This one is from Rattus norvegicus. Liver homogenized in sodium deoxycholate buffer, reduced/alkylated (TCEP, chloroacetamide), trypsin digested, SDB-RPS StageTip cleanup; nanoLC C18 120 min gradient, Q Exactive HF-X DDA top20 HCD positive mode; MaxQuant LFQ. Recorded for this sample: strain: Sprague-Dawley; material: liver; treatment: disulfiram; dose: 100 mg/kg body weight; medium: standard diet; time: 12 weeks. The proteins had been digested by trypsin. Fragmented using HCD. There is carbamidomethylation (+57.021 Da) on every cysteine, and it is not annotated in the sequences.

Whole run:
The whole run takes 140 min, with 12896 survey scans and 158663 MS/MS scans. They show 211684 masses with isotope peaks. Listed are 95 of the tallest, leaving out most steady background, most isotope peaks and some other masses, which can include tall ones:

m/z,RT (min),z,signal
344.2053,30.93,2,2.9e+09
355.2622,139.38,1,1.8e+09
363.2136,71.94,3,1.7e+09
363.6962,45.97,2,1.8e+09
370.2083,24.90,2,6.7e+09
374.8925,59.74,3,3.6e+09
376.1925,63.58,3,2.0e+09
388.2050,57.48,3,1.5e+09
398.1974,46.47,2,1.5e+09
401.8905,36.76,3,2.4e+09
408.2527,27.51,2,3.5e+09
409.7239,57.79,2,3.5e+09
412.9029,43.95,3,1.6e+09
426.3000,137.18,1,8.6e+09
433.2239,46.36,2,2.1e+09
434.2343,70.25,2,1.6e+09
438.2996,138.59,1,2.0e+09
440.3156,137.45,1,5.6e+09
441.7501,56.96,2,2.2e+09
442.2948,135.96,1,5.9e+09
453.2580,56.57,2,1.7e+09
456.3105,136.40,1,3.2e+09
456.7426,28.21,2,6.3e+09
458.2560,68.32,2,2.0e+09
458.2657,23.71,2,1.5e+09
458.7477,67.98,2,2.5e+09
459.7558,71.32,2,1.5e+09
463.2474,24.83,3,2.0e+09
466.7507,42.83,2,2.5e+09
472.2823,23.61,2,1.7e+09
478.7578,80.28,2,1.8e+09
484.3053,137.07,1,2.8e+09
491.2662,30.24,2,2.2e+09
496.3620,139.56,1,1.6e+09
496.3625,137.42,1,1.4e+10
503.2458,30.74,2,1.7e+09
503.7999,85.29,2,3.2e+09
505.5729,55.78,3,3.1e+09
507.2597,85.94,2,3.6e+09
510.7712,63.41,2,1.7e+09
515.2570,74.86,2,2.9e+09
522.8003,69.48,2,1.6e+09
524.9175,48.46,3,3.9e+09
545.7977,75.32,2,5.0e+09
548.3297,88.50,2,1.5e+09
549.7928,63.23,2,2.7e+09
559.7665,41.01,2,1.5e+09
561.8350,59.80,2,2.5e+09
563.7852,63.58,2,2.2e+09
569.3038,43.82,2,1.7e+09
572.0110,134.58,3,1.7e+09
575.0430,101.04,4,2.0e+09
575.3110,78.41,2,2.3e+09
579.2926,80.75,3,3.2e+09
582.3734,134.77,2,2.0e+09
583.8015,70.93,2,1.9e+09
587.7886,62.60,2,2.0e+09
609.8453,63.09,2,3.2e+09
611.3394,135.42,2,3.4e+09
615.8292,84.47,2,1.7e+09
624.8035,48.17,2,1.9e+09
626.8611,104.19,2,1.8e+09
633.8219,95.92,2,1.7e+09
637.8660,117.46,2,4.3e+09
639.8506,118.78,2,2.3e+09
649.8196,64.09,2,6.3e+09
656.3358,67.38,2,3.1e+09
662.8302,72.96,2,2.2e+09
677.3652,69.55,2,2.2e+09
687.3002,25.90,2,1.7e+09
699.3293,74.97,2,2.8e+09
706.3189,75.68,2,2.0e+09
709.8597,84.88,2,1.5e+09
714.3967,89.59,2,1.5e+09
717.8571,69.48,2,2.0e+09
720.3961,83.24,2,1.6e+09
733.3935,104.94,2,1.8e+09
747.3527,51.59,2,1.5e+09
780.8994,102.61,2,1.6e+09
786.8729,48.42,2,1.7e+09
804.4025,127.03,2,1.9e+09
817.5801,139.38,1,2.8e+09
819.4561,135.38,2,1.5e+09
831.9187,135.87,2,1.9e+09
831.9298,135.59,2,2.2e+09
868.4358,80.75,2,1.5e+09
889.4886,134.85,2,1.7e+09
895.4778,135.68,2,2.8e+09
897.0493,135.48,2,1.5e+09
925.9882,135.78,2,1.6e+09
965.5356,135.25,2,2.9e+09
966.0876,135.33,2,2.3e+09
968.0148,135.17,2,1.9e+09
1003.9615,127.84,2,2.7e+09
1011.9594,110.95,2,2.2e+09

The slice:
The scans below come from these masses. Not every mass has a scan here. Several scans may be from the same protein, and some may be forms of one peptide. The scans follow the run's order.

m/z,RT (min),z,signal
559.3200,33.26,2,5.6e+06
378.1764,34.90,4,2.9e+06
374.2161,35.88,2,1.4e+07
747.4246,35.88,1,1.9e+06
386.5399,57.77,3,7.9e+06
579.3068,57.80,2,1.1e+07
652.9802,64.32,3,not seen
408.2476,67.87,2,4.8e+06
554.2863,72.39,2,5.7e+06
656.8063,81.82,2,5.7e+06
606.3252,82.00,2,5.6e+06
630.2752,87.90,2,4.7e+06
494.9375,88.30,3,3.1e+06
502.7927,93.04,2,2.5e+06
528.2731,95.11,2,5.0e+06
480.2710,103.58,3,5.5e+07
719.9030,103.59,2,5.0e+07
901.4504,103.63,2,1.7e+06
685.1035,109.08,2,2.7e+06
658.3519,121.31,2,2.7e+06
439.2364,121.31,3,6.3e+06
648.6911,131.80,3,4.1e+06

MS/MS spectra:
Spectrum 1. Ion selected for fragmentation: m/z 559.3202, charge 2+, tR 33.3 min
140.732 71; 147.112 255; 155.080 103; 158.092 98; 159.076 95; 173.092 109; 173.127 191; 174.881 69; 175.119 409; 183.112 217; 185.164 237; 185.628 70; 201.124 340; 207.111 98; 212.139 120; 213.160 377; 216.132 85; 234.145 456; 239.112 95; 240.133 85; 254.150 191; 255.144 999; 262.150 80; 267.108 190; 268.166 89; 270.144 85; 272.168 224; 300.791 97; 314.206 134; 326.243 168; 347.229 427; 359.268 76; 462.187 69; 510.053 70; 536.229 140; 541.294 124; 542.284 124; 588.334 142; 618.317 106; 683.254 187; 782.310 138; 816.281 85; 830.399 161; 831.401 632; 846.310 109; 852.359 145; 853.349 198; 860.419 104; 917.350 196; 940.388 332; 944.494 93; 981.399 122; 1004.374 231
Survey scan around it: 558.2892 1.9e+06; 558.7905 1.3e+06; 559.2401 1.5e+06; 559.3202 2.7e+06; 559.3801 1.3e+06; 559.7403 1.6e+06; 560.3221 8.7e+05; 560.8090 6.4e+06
Fragment assignments: none
Sequence: no reliable match

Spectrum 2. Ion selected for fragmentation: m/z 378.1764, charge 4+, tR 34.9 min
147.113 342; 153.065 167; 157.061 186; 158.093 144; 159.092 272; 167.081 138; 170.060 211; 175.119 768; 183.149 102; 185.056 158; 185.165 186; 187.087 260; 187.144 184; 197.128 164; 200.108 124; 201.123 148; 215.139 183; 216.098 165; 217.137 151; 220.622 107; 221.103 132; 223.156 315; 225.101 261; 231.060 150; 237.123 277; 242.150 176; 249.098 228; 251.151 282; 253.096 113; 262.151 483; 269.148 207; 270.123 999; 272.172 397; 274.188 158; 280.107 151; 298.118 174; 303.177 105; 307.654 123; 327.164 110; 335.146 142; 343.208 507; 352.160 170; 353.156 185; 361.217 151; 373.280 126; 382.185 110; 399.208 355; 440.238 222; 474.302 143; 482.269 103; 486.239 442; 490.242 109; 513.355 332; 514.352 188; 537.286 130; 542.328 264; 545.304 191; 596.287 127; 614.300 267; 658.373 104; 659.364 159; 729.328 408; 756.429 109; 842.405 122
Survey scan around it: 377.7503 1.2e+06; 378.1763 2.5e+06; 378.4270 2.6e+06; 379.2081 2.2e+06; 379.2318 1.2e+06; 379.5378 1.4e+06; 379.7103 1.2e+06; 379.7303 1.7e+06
Fragment assignments: none
Sequence: no reliable match

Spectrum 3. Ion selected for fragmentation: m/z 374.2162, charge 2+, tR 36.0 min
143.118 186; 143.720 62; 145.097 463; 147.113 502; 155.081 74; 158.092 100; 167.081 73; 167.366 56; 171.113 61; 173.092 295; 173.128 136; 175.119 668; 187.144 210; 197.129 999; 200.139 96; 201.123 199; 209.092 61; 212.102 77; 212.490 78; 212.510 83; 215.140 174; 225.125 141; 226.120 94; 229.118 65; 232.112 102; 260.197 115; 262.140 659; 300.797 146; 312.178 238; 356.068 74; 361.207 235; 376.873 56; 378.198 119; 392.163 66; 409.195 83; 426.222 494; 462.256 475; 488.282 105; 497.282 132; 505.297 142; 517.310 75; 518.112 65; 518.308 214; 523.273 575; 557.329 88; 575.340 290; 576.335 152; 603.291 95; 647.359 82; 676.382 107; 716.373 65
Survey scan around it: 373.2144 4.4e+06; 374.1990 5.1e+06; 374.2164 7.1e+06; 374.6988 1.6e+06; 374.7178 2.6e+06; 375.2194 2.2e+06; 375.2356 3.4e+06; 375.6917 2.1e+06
Fragment assignments: y1 +K (147.11), y2 +D (262.14), y3 +V (361.21), y4 +T (462.26), y5 +L (575.34), y6 +T (676.38), b2 +AT (173.09), y5-H2O (557.33), b2-H2O (155.08), a2 (145.10)
Sequence: ATLTVDK
How sure: almost certain
Protein: LOC367586 protein (LOC367586, Q5BK05)

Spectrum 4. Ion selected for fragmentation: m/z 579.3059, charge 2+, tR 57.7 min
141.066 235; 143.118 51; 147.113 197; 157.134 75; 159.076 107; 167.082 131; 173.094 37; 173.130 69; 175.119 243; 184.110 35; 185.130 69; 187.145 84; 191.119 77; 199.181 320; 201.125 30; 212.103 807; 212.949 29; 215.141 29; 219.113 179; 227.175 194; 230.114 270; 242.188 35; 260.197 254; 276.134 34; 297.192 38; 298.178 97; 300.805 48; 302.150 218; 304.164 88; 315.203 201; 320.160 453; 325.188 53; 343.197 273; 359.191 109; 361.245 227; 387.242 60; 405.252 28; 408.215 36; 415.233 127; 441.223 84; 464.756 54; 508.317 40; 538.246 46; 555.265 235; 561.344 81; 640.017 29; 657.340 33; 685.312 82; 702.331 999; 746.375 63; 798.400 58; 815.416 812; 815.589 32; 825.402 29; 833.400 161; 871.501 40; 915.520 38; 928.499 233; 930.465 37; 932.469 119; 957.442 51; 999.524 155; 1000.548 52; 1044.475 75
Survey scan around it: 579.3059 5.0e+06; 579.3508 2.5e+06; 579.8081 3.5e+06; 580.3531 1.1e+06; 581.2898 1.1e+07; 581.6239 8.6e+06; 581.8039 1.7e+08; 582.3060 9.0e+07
Fragment assignments: y1 +R (175.12), y2 +E (304.16), y3 +H (441.22), y4 +N (555.27), y5 +F (702.33), y6 +I (815.42), y6^2+ (408.22), y7 +L (928.50), y7^2+ (464.76), y8 +A (999.52), b2 +GT (159.08), b3 +A (230.11), b4 +L (343.20), y5-NH3 (685.31), y6-NH3 (798.40), b2-H2O (141.07), b3-H2O (212.10), b4-H2O (325.19), a4 (315.20), int(AL-CO) (157.13), int(TA) (173.09), int(AL) (185.13), int(LI-CO) (199.18), int(LI) (227.18)
Sequence: GTALIFNHER
How sure: almost certain
Protein: Caspase-6 (Casp6, O35397)

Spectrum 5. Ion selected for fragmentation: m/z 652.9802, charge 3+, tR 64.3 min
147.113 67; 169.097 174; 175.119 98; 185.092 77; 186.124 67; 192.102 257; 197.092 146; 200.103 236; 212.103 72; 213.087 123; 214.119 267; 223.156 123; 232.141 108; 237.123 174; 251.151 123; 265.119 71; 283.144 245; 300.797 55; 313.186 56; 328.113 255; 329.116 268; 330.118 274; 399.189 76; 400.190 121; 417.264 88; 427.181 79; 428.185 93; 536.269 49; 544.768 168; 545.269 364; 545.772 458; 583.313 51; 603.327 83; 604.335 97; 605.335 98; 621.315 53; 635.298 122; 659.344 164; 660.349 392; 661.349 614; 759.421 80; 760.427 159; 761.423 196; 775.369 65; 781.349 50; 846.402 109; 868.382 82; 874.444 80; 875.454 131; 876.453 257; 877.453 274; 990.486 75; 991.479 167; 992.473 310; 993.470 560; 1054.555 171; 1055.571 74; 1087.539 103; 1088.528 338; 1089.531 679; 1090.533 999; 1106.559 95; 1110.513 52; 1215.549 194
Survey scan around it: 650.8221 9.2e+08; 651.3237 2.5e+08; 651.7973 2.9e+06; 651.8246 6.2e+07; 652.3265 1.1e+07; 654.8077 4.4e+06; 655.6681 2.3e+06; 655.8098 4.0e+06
Fragment assignments: y1 +K (147.11), y6 (621.32), y7 +C (781.35), y8 +S (868.38), y10 +LE (1110.51), b2 +YT (265.12), b9 (1089.53), b9^2+ (545.27), b9-H2O^2+ (536.27), a2 (237.12), b9^2+ M+1 (545.77)
Sequence: YTPEKDILESCTNATSK
How sure: highly likely
Protein: Cationic amino acid transporter 2 (Slc7a2, B5D5N9)

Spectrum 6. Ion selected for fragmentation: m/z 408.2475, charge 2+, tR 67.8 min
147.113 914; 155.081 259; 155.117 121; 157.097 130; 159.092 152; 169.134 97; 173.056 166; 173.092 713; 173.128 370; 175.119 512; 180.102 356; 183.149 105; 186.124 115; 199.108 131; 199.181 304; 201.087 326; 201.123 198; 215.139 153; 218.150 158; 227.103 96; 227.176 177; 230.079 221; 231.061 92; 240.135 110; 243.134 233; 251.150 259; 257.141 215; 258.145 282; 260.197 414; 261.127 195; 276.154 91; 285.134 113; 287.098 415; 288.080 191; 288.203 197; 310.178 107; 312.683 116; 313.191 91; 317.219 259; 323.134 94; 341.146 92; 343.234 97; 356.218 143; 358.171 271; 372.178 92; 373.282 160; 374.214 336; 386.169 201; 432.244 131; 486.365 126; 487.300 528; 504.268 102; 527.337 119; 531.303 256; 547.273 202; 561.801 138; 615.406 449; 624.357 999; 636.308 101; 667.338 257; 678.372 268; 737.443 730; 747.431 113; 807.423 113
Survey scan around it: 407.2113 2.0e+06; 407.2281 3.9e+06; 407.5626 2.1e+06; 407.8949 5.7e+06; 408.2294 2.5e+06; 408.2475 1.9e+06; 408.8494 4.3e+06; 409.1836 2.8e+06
Fragment assignments: y1 +K (147.11), y2 +L (260.20), y3 +L (373.28), y4 +L (486.37), y5 +E (615.41), b2 +AE (201.09), a2 (173.09), int(ELL) (356.22), int(EEL) (372.18)
Sequence: AEELLLK
How sure: highly likely
Protein: Caspase-6 (Casp6, O35397) (or a close relative)
Probably co-isolated: VGDNVLHLAQR, charge 3, m/z 407.90; its peaks: b2 (157.10), y1 (175.12), y3 (374.21), b4 (386.17), y4 (487.30), y5 (624.36), y6 (737.44)

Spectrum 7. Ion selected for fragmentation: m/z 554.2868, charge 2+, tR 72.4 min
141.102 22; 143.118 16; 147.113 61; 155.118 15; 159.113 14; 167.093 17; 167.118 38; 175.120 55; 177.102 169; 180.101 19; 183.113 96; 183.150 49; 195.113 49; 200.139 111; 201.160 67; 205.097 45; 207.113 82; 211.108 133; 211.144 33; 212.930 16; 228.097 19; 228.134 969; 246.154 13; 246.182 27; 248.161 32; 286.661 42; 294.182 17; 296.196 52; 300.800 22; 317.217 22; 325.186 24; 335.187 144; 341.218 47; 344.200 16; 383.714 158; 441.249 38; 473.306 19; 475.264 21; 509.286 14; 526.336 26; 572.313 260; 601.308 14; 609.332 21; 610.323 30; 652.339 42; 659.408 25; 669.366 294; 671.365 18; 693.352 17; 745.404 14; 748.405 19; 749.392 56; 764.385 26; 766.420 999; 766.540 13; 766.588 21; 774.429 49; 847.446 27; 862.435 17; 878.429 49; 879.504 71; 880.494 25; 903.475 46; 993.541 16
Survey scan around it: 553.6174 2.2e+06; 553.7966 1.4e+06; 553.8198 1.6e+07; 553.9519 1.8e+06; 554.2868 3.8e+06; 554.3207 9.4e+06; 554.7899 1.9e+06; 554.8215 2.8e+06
Fragment assignments: y1 +K (147.11), y2 +V (246.18), y4 +QV (473.31), y6 +SV (659.41), y7 +D (774.43), y8 +E (903.48), b2 +GF (205.10), a2 (177.10)
Sequence: GFEDSVQVVK
How sure: highly likely
Protein: Similar to human chromosome 5 open reading frame 15 (C10h5orf15, D3ZQ77)

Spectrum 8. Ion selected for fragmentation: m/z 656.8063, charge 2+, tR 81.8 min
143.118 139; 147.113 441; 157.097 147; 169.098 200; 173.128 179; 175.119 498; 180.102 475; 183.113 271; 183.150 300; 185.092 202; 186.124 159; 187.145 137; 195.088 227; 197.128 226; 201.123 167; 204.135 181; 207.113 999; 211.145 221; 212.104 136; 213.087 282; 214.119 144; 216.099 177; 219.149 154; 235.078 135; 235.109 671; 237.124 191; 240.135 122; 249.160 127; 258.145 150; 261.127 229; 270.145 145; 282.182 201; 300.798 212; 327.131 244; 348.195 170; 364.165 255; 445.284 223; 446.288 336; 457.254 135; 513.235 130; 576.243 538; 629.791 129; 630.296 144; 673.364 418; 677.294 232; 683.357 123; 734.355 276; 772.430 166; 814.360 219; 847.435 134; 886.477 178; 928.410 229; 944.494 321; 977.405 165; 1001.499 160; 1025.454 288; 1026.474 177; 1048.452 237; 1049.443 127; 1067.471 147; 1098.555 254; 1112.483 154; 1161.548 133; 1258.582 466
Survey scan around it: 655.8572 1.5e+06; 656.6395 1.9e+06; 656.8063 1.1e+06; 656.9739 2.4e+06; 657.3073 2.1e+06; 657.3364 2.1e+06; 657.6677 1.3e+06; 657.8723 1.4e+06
Fragment assignments: y1 +K (147.11), y7 (928.41), y8 +P (1025.45), y8^2+ (513.24), y9 +S (1112.48), b2 +LS (201.12), y2-NH3 (258.15), b2-H2O (183.11), b3-H2O (270.15), a2 (173.13)
Sequence: LSSPDDEFFQK
How sure: highly likely
Protein: Syntaxin-4 (Stx4, Q08850)
Probably co-isolated: AYLM[+15.9949]SQPLAYHTPDCGK, charge 3, m/z 656.64; its peaks: y2 (204.14), b2 (235.11), y3 (364.17), y5 (576.24), y6 (677.29), y9 (1048.45), y11 (1258.58)

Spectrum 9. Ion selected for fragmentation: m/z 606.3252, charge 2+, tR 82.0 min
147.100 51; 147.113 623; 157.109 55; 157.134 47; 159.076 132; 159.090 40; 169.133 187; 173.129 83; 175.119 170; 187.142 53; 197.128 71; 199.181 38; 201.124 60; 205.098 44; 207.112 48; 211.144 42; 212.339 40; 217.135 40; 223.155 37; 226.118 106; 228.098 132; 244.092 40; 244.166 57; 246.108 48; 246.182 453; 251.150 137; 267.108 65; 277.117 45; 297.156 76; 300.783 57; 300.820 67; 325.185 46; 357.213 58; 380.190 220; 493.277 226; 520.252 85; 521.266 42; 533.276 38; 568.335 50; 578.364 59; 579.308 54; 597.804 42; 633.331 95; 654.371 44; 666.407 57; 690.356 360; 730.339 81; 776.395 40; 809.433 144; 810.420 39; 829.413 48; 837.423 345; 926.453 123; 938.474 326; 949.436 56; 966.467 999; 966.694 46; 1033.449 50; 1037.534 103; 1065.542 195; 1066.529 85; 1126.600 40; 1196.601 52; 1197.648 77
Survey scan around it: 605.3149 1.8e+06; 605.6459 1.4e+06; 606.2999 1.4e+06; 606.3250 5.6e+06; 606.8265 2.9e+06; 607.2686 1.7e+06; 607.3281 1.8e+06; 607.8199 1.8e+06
Fragment assignments: y1 +K (147.11), y2 +V (246.18), y5 +GFE (579.31), b4 (520.25), b5 +L (633.33), b6 +G (690.36), b7 +F (837.42), b8 +E (966.47), b9 +V (1065.54), b9^2+ (533.28), y3-H2O (357.21), y9-H2O (1037.53), b8-NH3 (949.44), a7 (809.43), a8 (938.47), precursor-NH3^2+ (597.80), int(GF) (205.10), int(FE) (277.12)
Sequence: RFSELGFEVK
How sure: almost certain
Protein: Caspase-6 (Casp6, O35397)

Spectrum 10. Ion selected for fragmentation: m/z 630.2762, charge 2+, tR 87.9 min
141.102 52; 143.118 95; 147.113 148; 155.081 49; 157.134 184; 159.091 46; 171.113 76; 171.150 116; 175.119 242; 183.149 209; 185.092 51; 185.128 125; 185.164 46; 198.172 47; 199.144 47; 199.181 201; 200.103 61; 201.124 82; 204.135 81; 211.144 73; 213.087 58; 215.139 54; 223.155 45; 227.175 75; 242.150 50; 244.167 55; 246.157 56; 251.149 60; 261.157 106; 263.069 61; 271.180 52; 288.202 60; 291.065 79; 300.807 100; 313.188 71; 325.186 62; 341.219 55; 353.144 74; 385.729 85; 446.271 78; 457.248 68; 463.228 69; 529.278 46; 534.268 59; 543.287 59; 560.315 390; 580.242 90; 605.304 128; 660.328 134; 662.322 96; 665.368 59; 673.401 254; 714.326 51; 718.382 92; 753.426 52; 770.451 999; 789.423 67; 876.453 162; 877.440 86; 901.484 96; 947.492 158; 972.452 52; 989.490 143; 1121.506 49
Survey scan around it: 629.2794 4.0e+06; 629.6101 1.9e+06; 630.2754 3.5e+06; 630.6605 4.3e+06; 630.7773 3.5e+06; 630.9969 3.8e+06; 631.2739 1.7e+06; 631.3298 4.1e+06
Fragment assignments: none
Sequence: no reliable match

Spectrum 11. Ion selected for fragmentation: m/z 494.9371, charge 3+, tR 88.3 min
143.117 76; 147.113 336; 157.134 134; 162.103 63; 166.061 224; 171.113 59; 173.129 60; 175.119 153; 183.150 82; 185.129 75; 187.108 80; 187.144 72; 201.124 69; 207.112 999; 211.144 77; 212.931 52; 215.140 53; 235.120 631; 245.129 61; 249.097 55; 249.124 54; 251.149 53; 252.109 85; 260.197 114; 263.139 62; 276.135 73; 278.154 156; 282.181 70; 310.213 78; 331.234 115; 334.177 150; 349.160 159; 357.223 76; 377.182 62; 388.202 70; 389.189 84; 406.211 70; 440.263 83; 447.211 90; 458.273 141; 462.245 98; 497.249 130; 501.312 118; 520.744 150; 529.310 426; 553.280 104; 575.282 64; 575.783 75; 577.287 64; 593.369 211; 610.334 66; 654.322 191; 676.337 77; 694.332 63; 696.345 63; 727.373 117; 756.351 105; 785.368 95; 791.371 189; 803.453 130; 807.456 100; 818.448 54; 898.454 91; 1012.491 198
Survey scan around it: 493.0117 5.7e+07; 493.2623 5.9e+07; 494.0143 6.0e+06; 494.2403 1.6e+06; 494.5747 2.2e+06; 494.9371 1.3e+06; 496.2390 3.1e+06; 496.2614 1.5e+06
Fragment assignments: y1 +K (147.11), y2 +L (260.20), y3 +A (331.23), y5 +VY (593.37), y7 +DV (807.46), b6 (676.34), b7 +D (791.37)
Sequence: KT[+27.9949]VTAM[+15.9949]DVVYALK
How sure: less likely
Lower-ranked matches: KTVT[+27.9949]AM[+15.9949]DVVYALK (less likely); [+27.9949]-KTVTAM[+15.9949]DVVYALK (less likely)
Protein: Histone H4 (H4c2, P62804), if the peptide is right

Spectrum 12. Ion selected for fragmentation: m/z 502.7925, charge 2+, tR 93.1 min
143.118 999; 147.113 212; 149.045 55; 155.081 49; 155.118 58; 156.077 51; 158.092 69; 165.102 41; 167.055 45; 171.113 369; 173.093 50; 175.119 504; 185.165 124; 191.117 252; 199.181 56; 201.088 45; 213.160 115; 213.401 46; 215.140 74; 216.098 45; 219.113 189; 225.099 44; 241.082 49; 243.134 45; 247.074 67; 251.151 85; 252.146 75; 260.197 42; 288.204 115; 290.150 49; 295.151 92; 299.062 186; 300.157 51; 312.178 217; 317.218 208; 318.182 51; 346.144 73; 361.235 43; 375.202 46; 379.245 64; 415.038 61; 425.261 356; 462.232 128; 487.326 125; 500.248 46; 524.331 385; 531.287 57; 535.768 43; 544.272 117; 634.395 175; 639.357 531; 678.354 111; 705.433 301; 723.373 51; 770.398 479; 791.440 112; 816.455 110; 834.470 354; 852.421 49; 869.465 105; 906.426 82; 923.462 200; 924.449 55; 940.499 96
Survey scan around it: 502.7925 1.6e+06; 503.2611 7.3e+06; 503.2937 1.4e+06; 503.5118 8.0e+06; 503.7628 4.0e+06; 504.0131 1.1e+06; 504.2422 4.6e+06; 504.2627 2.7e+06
Fragment assignments: y1 +K (147.11), y2 +L (260.20), y5 +NIF (634.40), y6 +A (705.43), y7 +E (834.47), b2 +GL (171.11), b3 +E (300.16), y7-H2O (816.46), a2 (143.12), int(NIF) (375.20)
Sequence: GLEANIFLK
How sure: almost certain
Protein: Leucine rich repeat containing 74B (Lrrc74b, A0ABK0L3X2)
Probably co-isolated: KIHSQEEAFAVMDVLHR, charge 4, m/z 503.26; its peaks: y1 (175.12), y2 (312.18), b3 (379.25), y3 (425.26), y4 (524.33), y5 (639.36), y6 (770.40), b7 (852.42), y7 (869.47), b8 (923.46), y8 (940.50)

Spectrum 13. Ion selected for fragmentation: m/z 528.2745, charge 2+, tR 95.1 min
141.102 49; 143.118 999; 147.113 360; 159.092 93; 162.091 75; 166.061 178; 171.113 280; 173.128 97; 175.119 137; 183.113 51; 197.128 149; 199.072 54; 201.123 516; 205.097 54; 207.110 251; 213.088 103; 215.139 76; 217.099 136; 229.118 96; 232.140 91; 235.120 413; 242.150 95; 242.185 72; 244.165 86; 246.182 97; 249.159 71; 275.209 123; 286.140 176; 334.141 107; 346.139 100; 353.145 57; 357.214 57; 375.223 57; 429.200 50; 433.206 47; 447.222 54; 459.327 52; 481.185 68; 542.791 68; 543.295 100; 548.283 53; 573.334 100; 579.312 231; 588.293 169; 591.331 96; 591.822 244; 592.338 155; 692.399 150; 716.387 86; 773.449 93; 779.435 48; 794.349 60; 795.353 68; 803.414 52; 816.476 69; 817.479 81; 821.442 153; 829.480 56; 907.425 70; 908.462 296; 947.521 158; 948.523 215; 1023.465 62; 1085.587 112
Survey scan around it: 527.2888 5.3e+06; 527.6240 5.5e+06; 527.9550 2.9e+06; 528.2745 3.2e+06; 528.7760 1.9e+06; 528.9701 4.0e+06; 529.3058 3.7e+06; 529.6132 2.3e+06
Relative to scan 9, this peptide measures about 156.10 Da lighter. The peaks in common include that scan's y1, y2 and y5.
Fragment assignments: y1 +K (147.11), y2 +V (246.18), y3 +E (375.22), y5 +GF (579.31), y6 +L (692.40), y7 +E (821.44), y8 +S (908.46), y3-H2O (357.21), b2-H2O (217.10), b3-H2O (346.14), a2 (207.11), int(GFE) (334.14), int(GFEV) (433.21), int(ELGF) (447.22)
Sequence: FSELGFEVK
How sure: almost certain
Protein: Caspase-6 (Casp6, O35397)

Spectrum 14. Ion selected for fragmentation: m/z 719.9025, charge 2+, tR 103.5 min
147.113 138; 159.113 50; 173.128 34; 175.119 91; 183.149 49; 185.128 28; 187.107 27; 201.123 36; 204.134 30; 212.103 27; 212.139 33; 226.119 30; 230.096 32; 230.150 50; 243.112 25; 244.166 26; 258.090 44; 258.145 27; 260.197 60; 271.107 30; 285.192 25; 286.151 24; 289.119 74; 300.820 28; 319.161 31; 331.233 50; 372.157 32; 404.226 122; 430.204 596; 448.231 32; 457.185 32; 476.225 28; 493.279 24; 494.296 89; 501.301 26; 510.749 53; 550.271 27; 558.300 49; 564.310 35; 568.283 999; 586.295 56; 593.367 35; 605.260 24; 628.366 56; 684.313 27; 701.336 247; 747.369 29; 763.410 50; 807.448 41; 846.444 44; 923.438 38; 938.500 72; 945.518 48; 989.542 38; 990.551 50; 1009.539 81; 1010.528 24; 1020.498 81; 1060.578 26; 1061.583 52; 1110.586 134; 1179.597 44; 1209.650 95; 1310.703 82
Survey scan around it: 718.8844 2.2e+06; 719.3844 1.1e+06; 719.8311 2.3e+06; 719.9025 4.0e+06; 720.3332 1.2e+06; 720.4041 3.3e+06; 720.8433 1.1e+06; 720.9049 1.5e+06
Fragment assignments: y1 +K (147.11), y2 +L (260.20), y3 +A (331.23), y4 +Y (494.30), y5 +V (593.37), y7 +DV (807.45), y8 +M (938.50), y9 +A (1009.54), y10 +T (1110.59), y11 +V (1209.65), y12 +T (1310.70), b2 +KT (230.15), b5 +VTA (501.30), b7 +MD (747.37), b8 +V (846.44), b9 +V (945.52), b11 +YA (1179.60), b2-H2O (212.14)
Sequence: KTVTAMDVVYALK
How sure: almost certain
Protein: Histone H4 (H4c2, P62804)

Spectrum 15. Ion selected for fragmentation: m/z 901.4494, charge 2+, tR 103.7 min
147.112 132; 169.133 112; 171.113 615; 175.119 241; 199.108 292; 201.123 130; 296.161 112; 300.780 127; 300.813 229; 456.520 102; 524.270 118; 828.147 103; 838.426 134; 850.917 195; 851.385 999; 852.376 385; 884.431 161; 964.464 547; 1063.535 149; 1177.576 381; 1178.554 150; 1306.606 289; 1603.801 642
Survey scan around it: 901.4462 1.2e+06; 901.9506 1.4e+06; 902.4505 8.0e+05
Fragment assignments: y1 +R (175.12), y6 (851.39), y7 +L (964.46), y8 +V (1063.54), y9 +N (1177.58), y10 +E (1306.61), y13 +PSL (1603.80), y14^2+ +P (850.92), b2 +TP (199.11), b3 +P (296.16), b8 (838.43), a2 (171.11), int(SL) (201.12), int(PPSLE) (524.27)
Sequence: TPPSLENVLPQCYQR
How sure: almost certain
Protein: Zinc transporter 7 (Slc30a7, Q5BJM8)

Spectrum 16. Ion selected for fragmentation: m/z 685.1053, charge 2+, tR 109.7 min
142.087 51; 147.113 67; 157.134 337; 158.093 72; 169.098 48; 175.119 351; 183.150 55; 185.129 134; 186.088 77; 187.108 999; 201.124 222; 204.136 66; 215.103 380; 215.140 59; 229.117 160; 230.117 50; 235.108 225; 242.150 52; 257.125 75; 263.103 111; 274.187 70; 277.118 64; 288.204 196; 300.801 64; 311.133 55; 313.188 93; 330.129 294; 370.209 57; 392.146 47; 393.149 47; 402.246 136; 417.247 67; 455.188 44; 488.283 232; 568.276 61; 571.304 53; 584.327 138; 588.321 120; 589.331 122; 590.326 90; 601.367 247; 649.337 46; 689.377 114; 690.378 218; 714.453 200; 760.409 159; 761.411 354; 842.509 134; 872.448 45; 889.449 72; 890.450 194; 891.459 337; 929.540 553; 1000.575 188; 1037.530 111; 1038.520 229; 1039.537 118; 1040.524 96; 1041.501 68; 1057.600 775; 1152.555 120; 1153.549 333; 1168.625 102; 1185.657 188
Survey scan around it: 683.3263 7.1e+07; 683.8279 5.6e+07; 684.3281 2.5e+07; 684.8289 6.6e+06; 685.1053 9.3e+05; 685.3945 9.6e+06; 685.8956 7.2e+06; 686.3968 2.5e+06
Fragment assignments: none
Sequence: unassigned
Several fragments fit a peptide of similar m/z: ALQGASQIIAEIR, charge 2, m/z 685.39; its peaks: y1 (175.12), b2 (185.13), y2 (288.20), b3 (313.19), b4 (370.21), y3 (417.25), y4 (488.28), y5 (601.37), y6 (714.45), y7 (842.51), y8 (929.54), y9 (1000.58), y10 (1057.60), y11 (1185.66)

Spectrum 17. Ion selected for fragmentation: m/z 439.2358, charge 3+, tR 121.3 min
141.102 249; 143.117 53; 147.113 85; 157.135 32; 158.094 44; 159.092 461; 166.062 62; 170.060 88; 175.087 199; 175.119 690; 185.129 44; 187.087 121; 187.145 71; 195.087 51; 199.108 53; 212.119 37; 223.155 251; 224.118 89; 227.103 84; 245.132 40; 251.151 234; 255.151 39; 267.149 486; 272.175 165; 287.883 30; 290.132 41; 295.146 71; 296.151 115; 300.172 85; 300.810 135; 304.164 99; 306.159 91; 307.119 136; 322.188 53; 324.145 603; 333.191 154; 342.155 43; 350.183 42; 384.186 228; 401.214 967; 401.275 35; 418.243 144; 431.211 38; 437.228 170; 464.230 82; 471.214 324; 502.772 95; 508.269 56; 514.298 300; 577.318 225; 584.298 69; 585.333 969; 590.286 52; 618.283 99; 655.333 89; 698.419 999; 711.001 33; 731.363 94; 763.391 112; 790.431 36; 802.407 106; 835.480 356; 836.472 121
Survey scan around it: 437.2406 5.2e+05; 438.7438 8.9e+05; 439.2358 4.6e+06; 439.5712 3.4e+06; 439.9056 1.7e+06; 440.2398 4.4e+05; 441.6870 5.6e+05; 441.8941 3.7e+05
Fragment assignments: y1 +R (175.12), y2 +E (304.16), y3 +P (401.21), y4 +L (514.30), y5 +A (585.33), y6 +L (698.42), y7 +H (835.48), y7^2+ (418.24), b2 +FF (295.15), b4 +WH (618.28), b5 +L (731.36), b6 +A (802.41), y1-NH3 (158.09), y3-NH3 (384.19), y8-NH3^2+ (502.77), a2 (267.15), a4 (590.29), int(LA-CO) (157.14), int(LA) (185.13), int(PE-CO) (199.11), int(HL-CO) (223.16), int(PE) (227.10), int(HL) (251.15), int(WH-CO) (296.15), int(HLA) (322.19), int(WH) (324.15), int(WHL) (437.23), int(FWH) (471.21), int(WHLA) (508.27), int(FWHL) (584.30), imm. W (159.09)
Sequence: FFWHLALPER
How sure: almost certain
Protein: Caspase-6 (Casp6, O35397)

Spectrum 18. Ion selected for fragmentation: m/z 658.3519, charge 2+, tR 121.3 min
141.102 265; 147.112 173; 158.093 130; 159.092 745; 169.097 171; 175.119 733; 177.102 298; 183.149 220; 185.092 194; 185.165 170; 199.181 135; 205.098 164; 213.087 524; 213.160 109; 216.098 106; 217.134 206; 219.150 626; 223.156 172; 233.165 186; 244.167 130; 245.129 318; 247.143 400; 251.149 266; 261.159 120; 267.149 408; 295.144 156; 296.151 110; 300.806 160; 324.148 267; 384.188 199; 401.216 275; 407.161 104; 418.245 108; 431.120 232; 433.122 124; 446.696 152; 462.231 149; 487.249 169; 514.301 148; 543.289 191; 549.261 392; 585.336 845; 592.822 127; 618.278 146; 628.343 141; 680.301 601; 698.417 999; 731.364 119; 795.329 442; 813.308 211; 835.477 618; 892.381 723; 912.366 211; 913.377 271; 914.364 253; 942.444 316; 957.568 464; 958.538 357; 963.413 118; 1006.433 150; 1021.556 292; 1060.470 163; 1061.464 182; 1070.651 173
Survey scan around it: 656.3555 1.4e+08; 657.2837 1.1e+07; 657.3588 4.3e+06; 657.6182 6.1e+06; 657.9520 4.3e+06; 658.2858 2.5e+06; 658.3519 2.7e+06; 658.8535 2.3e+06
Same neutral mass as scan 17, at another charge and at about the same time. Shared peaks include that scan's b5, y1, y3, y4, y5, y6, y7 and y7^2+.
Fragment assignments: y1 +R (175.12), y3 +PE (401.22), y4 +L (514.30), y5 +A (585.34), y6 +L (698.42), y7 +H (835.48), y7^2+ (418.25), y8 +W (1021.56), b2 +FF (295.14), b4 +WH (618.28), b5 +L (731.36), y1-NH3 (158.09), y3-NH3 (384.19), a2 (267.15), imm. W (159.09)
Sequence: FFWHLALPER
How sure: almost certain
Protein: Caspase-6 (Casp6, O35397)

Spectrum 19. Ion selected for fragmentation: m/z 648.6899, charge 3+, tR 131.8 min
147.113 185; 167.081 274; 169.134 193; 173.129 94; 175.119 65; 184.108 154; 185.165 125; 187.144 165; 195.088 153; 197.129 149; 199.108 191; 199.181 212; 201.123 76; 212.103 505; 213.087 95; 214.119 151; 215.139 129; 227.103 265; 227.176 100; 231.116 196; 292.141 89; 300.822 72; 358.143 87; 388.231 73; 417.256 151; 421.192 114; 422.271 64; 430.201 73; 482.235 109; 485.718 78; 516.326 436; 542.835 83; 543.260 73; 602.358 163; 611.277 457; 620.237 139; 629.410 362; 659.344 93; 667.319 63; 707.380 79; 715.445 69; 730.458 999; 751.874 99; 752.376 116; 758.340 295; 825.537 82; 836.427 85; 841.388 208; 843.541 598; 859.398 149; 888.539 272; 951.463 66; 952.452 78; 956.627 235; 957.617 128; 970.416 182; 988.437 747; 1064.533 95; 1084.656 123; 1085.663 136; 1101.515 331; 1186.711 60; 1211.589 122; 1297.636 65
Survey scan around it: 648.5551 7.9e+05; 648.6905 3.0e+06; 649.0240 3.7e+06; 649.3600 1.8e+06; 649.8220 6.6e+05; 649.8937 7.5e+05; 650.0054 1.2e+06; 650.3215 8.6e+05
Fragment assignments: y1 +K (147.11), y3 +NR (417.26), y4 +V (516.33), y5 +L (629.41), y6 +T (730.46), y7 +L (843.54), y7^2+ (422.27), y8 +L (956.63), y9 +E (1085.66), y10 +T (1186.71), b2 +HG (195.09), b5 +SSL (482.24), b6 +E (611.28), b7 +F (758.34), b8 +T (859.40), b8^2+ (430.20), b9 +E (988.44), b10 +L (1101.52), y7-H2O (825.54), b8-H2O (841.39), b8-H2O^2+ (421.19), b9-H2O (970.42), b9-H2O^2+ (485.72), b12-H2O (1297.64), int(SL-CO) (173.13), int(LT-CO) (187.14), int(LT-H2O) (197.13), int(LL-CO) (199.18), int(SL) (201.12), int(VN) (214.12), int(LT) (215.14), int(LL) (227.18)
Sequence: HGSSLEFTELLTLVNRK
How sure: almost certain
Protein: Caspase-6 (Casp6, O35397)

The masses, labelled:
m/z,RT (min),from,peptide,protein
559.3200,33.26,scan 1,unknown,-
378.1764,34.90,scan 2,unknown,-
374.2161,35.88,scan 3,ATLTVDK,LOC367586 protein (Q5BK05)
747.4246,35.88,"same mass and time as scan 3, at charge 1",ATLTVDK,LOC367586 protein (Q5BK05)
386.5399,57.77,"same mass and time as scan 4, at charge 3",GTALIFNHER,Casp6
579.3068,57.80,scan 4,GTALIFNHER,Casp6
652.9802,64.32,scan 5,YTPEKDILESCTNATSK,Slc7a2
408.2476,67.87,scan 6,AEELLLK,Casp6 (or a close relative)
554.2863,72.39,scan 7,GFEDSVQVVK,C10h5orf15
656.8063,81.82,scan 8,LSSPDDEFFQK,Stx4
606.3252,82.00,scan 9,RFSELGFEVK,Casp6
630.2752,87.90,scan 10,unknown,-
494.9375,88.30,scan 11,KT[+27.9949]VTAM[+15.9949]DVVYALK (only a guess),"H4c2, if the peptide is right"
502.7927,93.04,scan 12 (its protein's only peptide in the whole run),GLEANIFLK,Lrrc74b (rests on one peptide)
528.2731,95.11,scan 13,FSELGFEVK,Casp6
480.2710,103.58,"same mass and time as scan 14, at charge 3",KTVTAMDVVYALK,H4c2
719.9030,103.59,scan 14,KTVTAMDVVYALK,H4c2
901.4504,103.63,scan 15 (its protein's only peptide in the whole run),TPPSLENVLPQCYQR,Slc30a7 (rests on one peptide)
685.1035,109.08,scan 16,unknown,-
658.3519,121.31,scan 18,FFWHLALPER,Casp6
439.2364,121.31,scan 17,FFWHLALPER,Casp6
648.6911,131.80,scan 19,HGSSLEFTELLTLVNRK,Casp6

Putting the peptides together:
- Scans 4, 6, 9, 13, 17, 18 and 19: 6 peptides of Caspase-6 (Casp6, O35397). These scans cover residues 28-47, 60-69, 76-82 and 222-238 of its 277 residues. 1 of the peptides could also come from a close relative.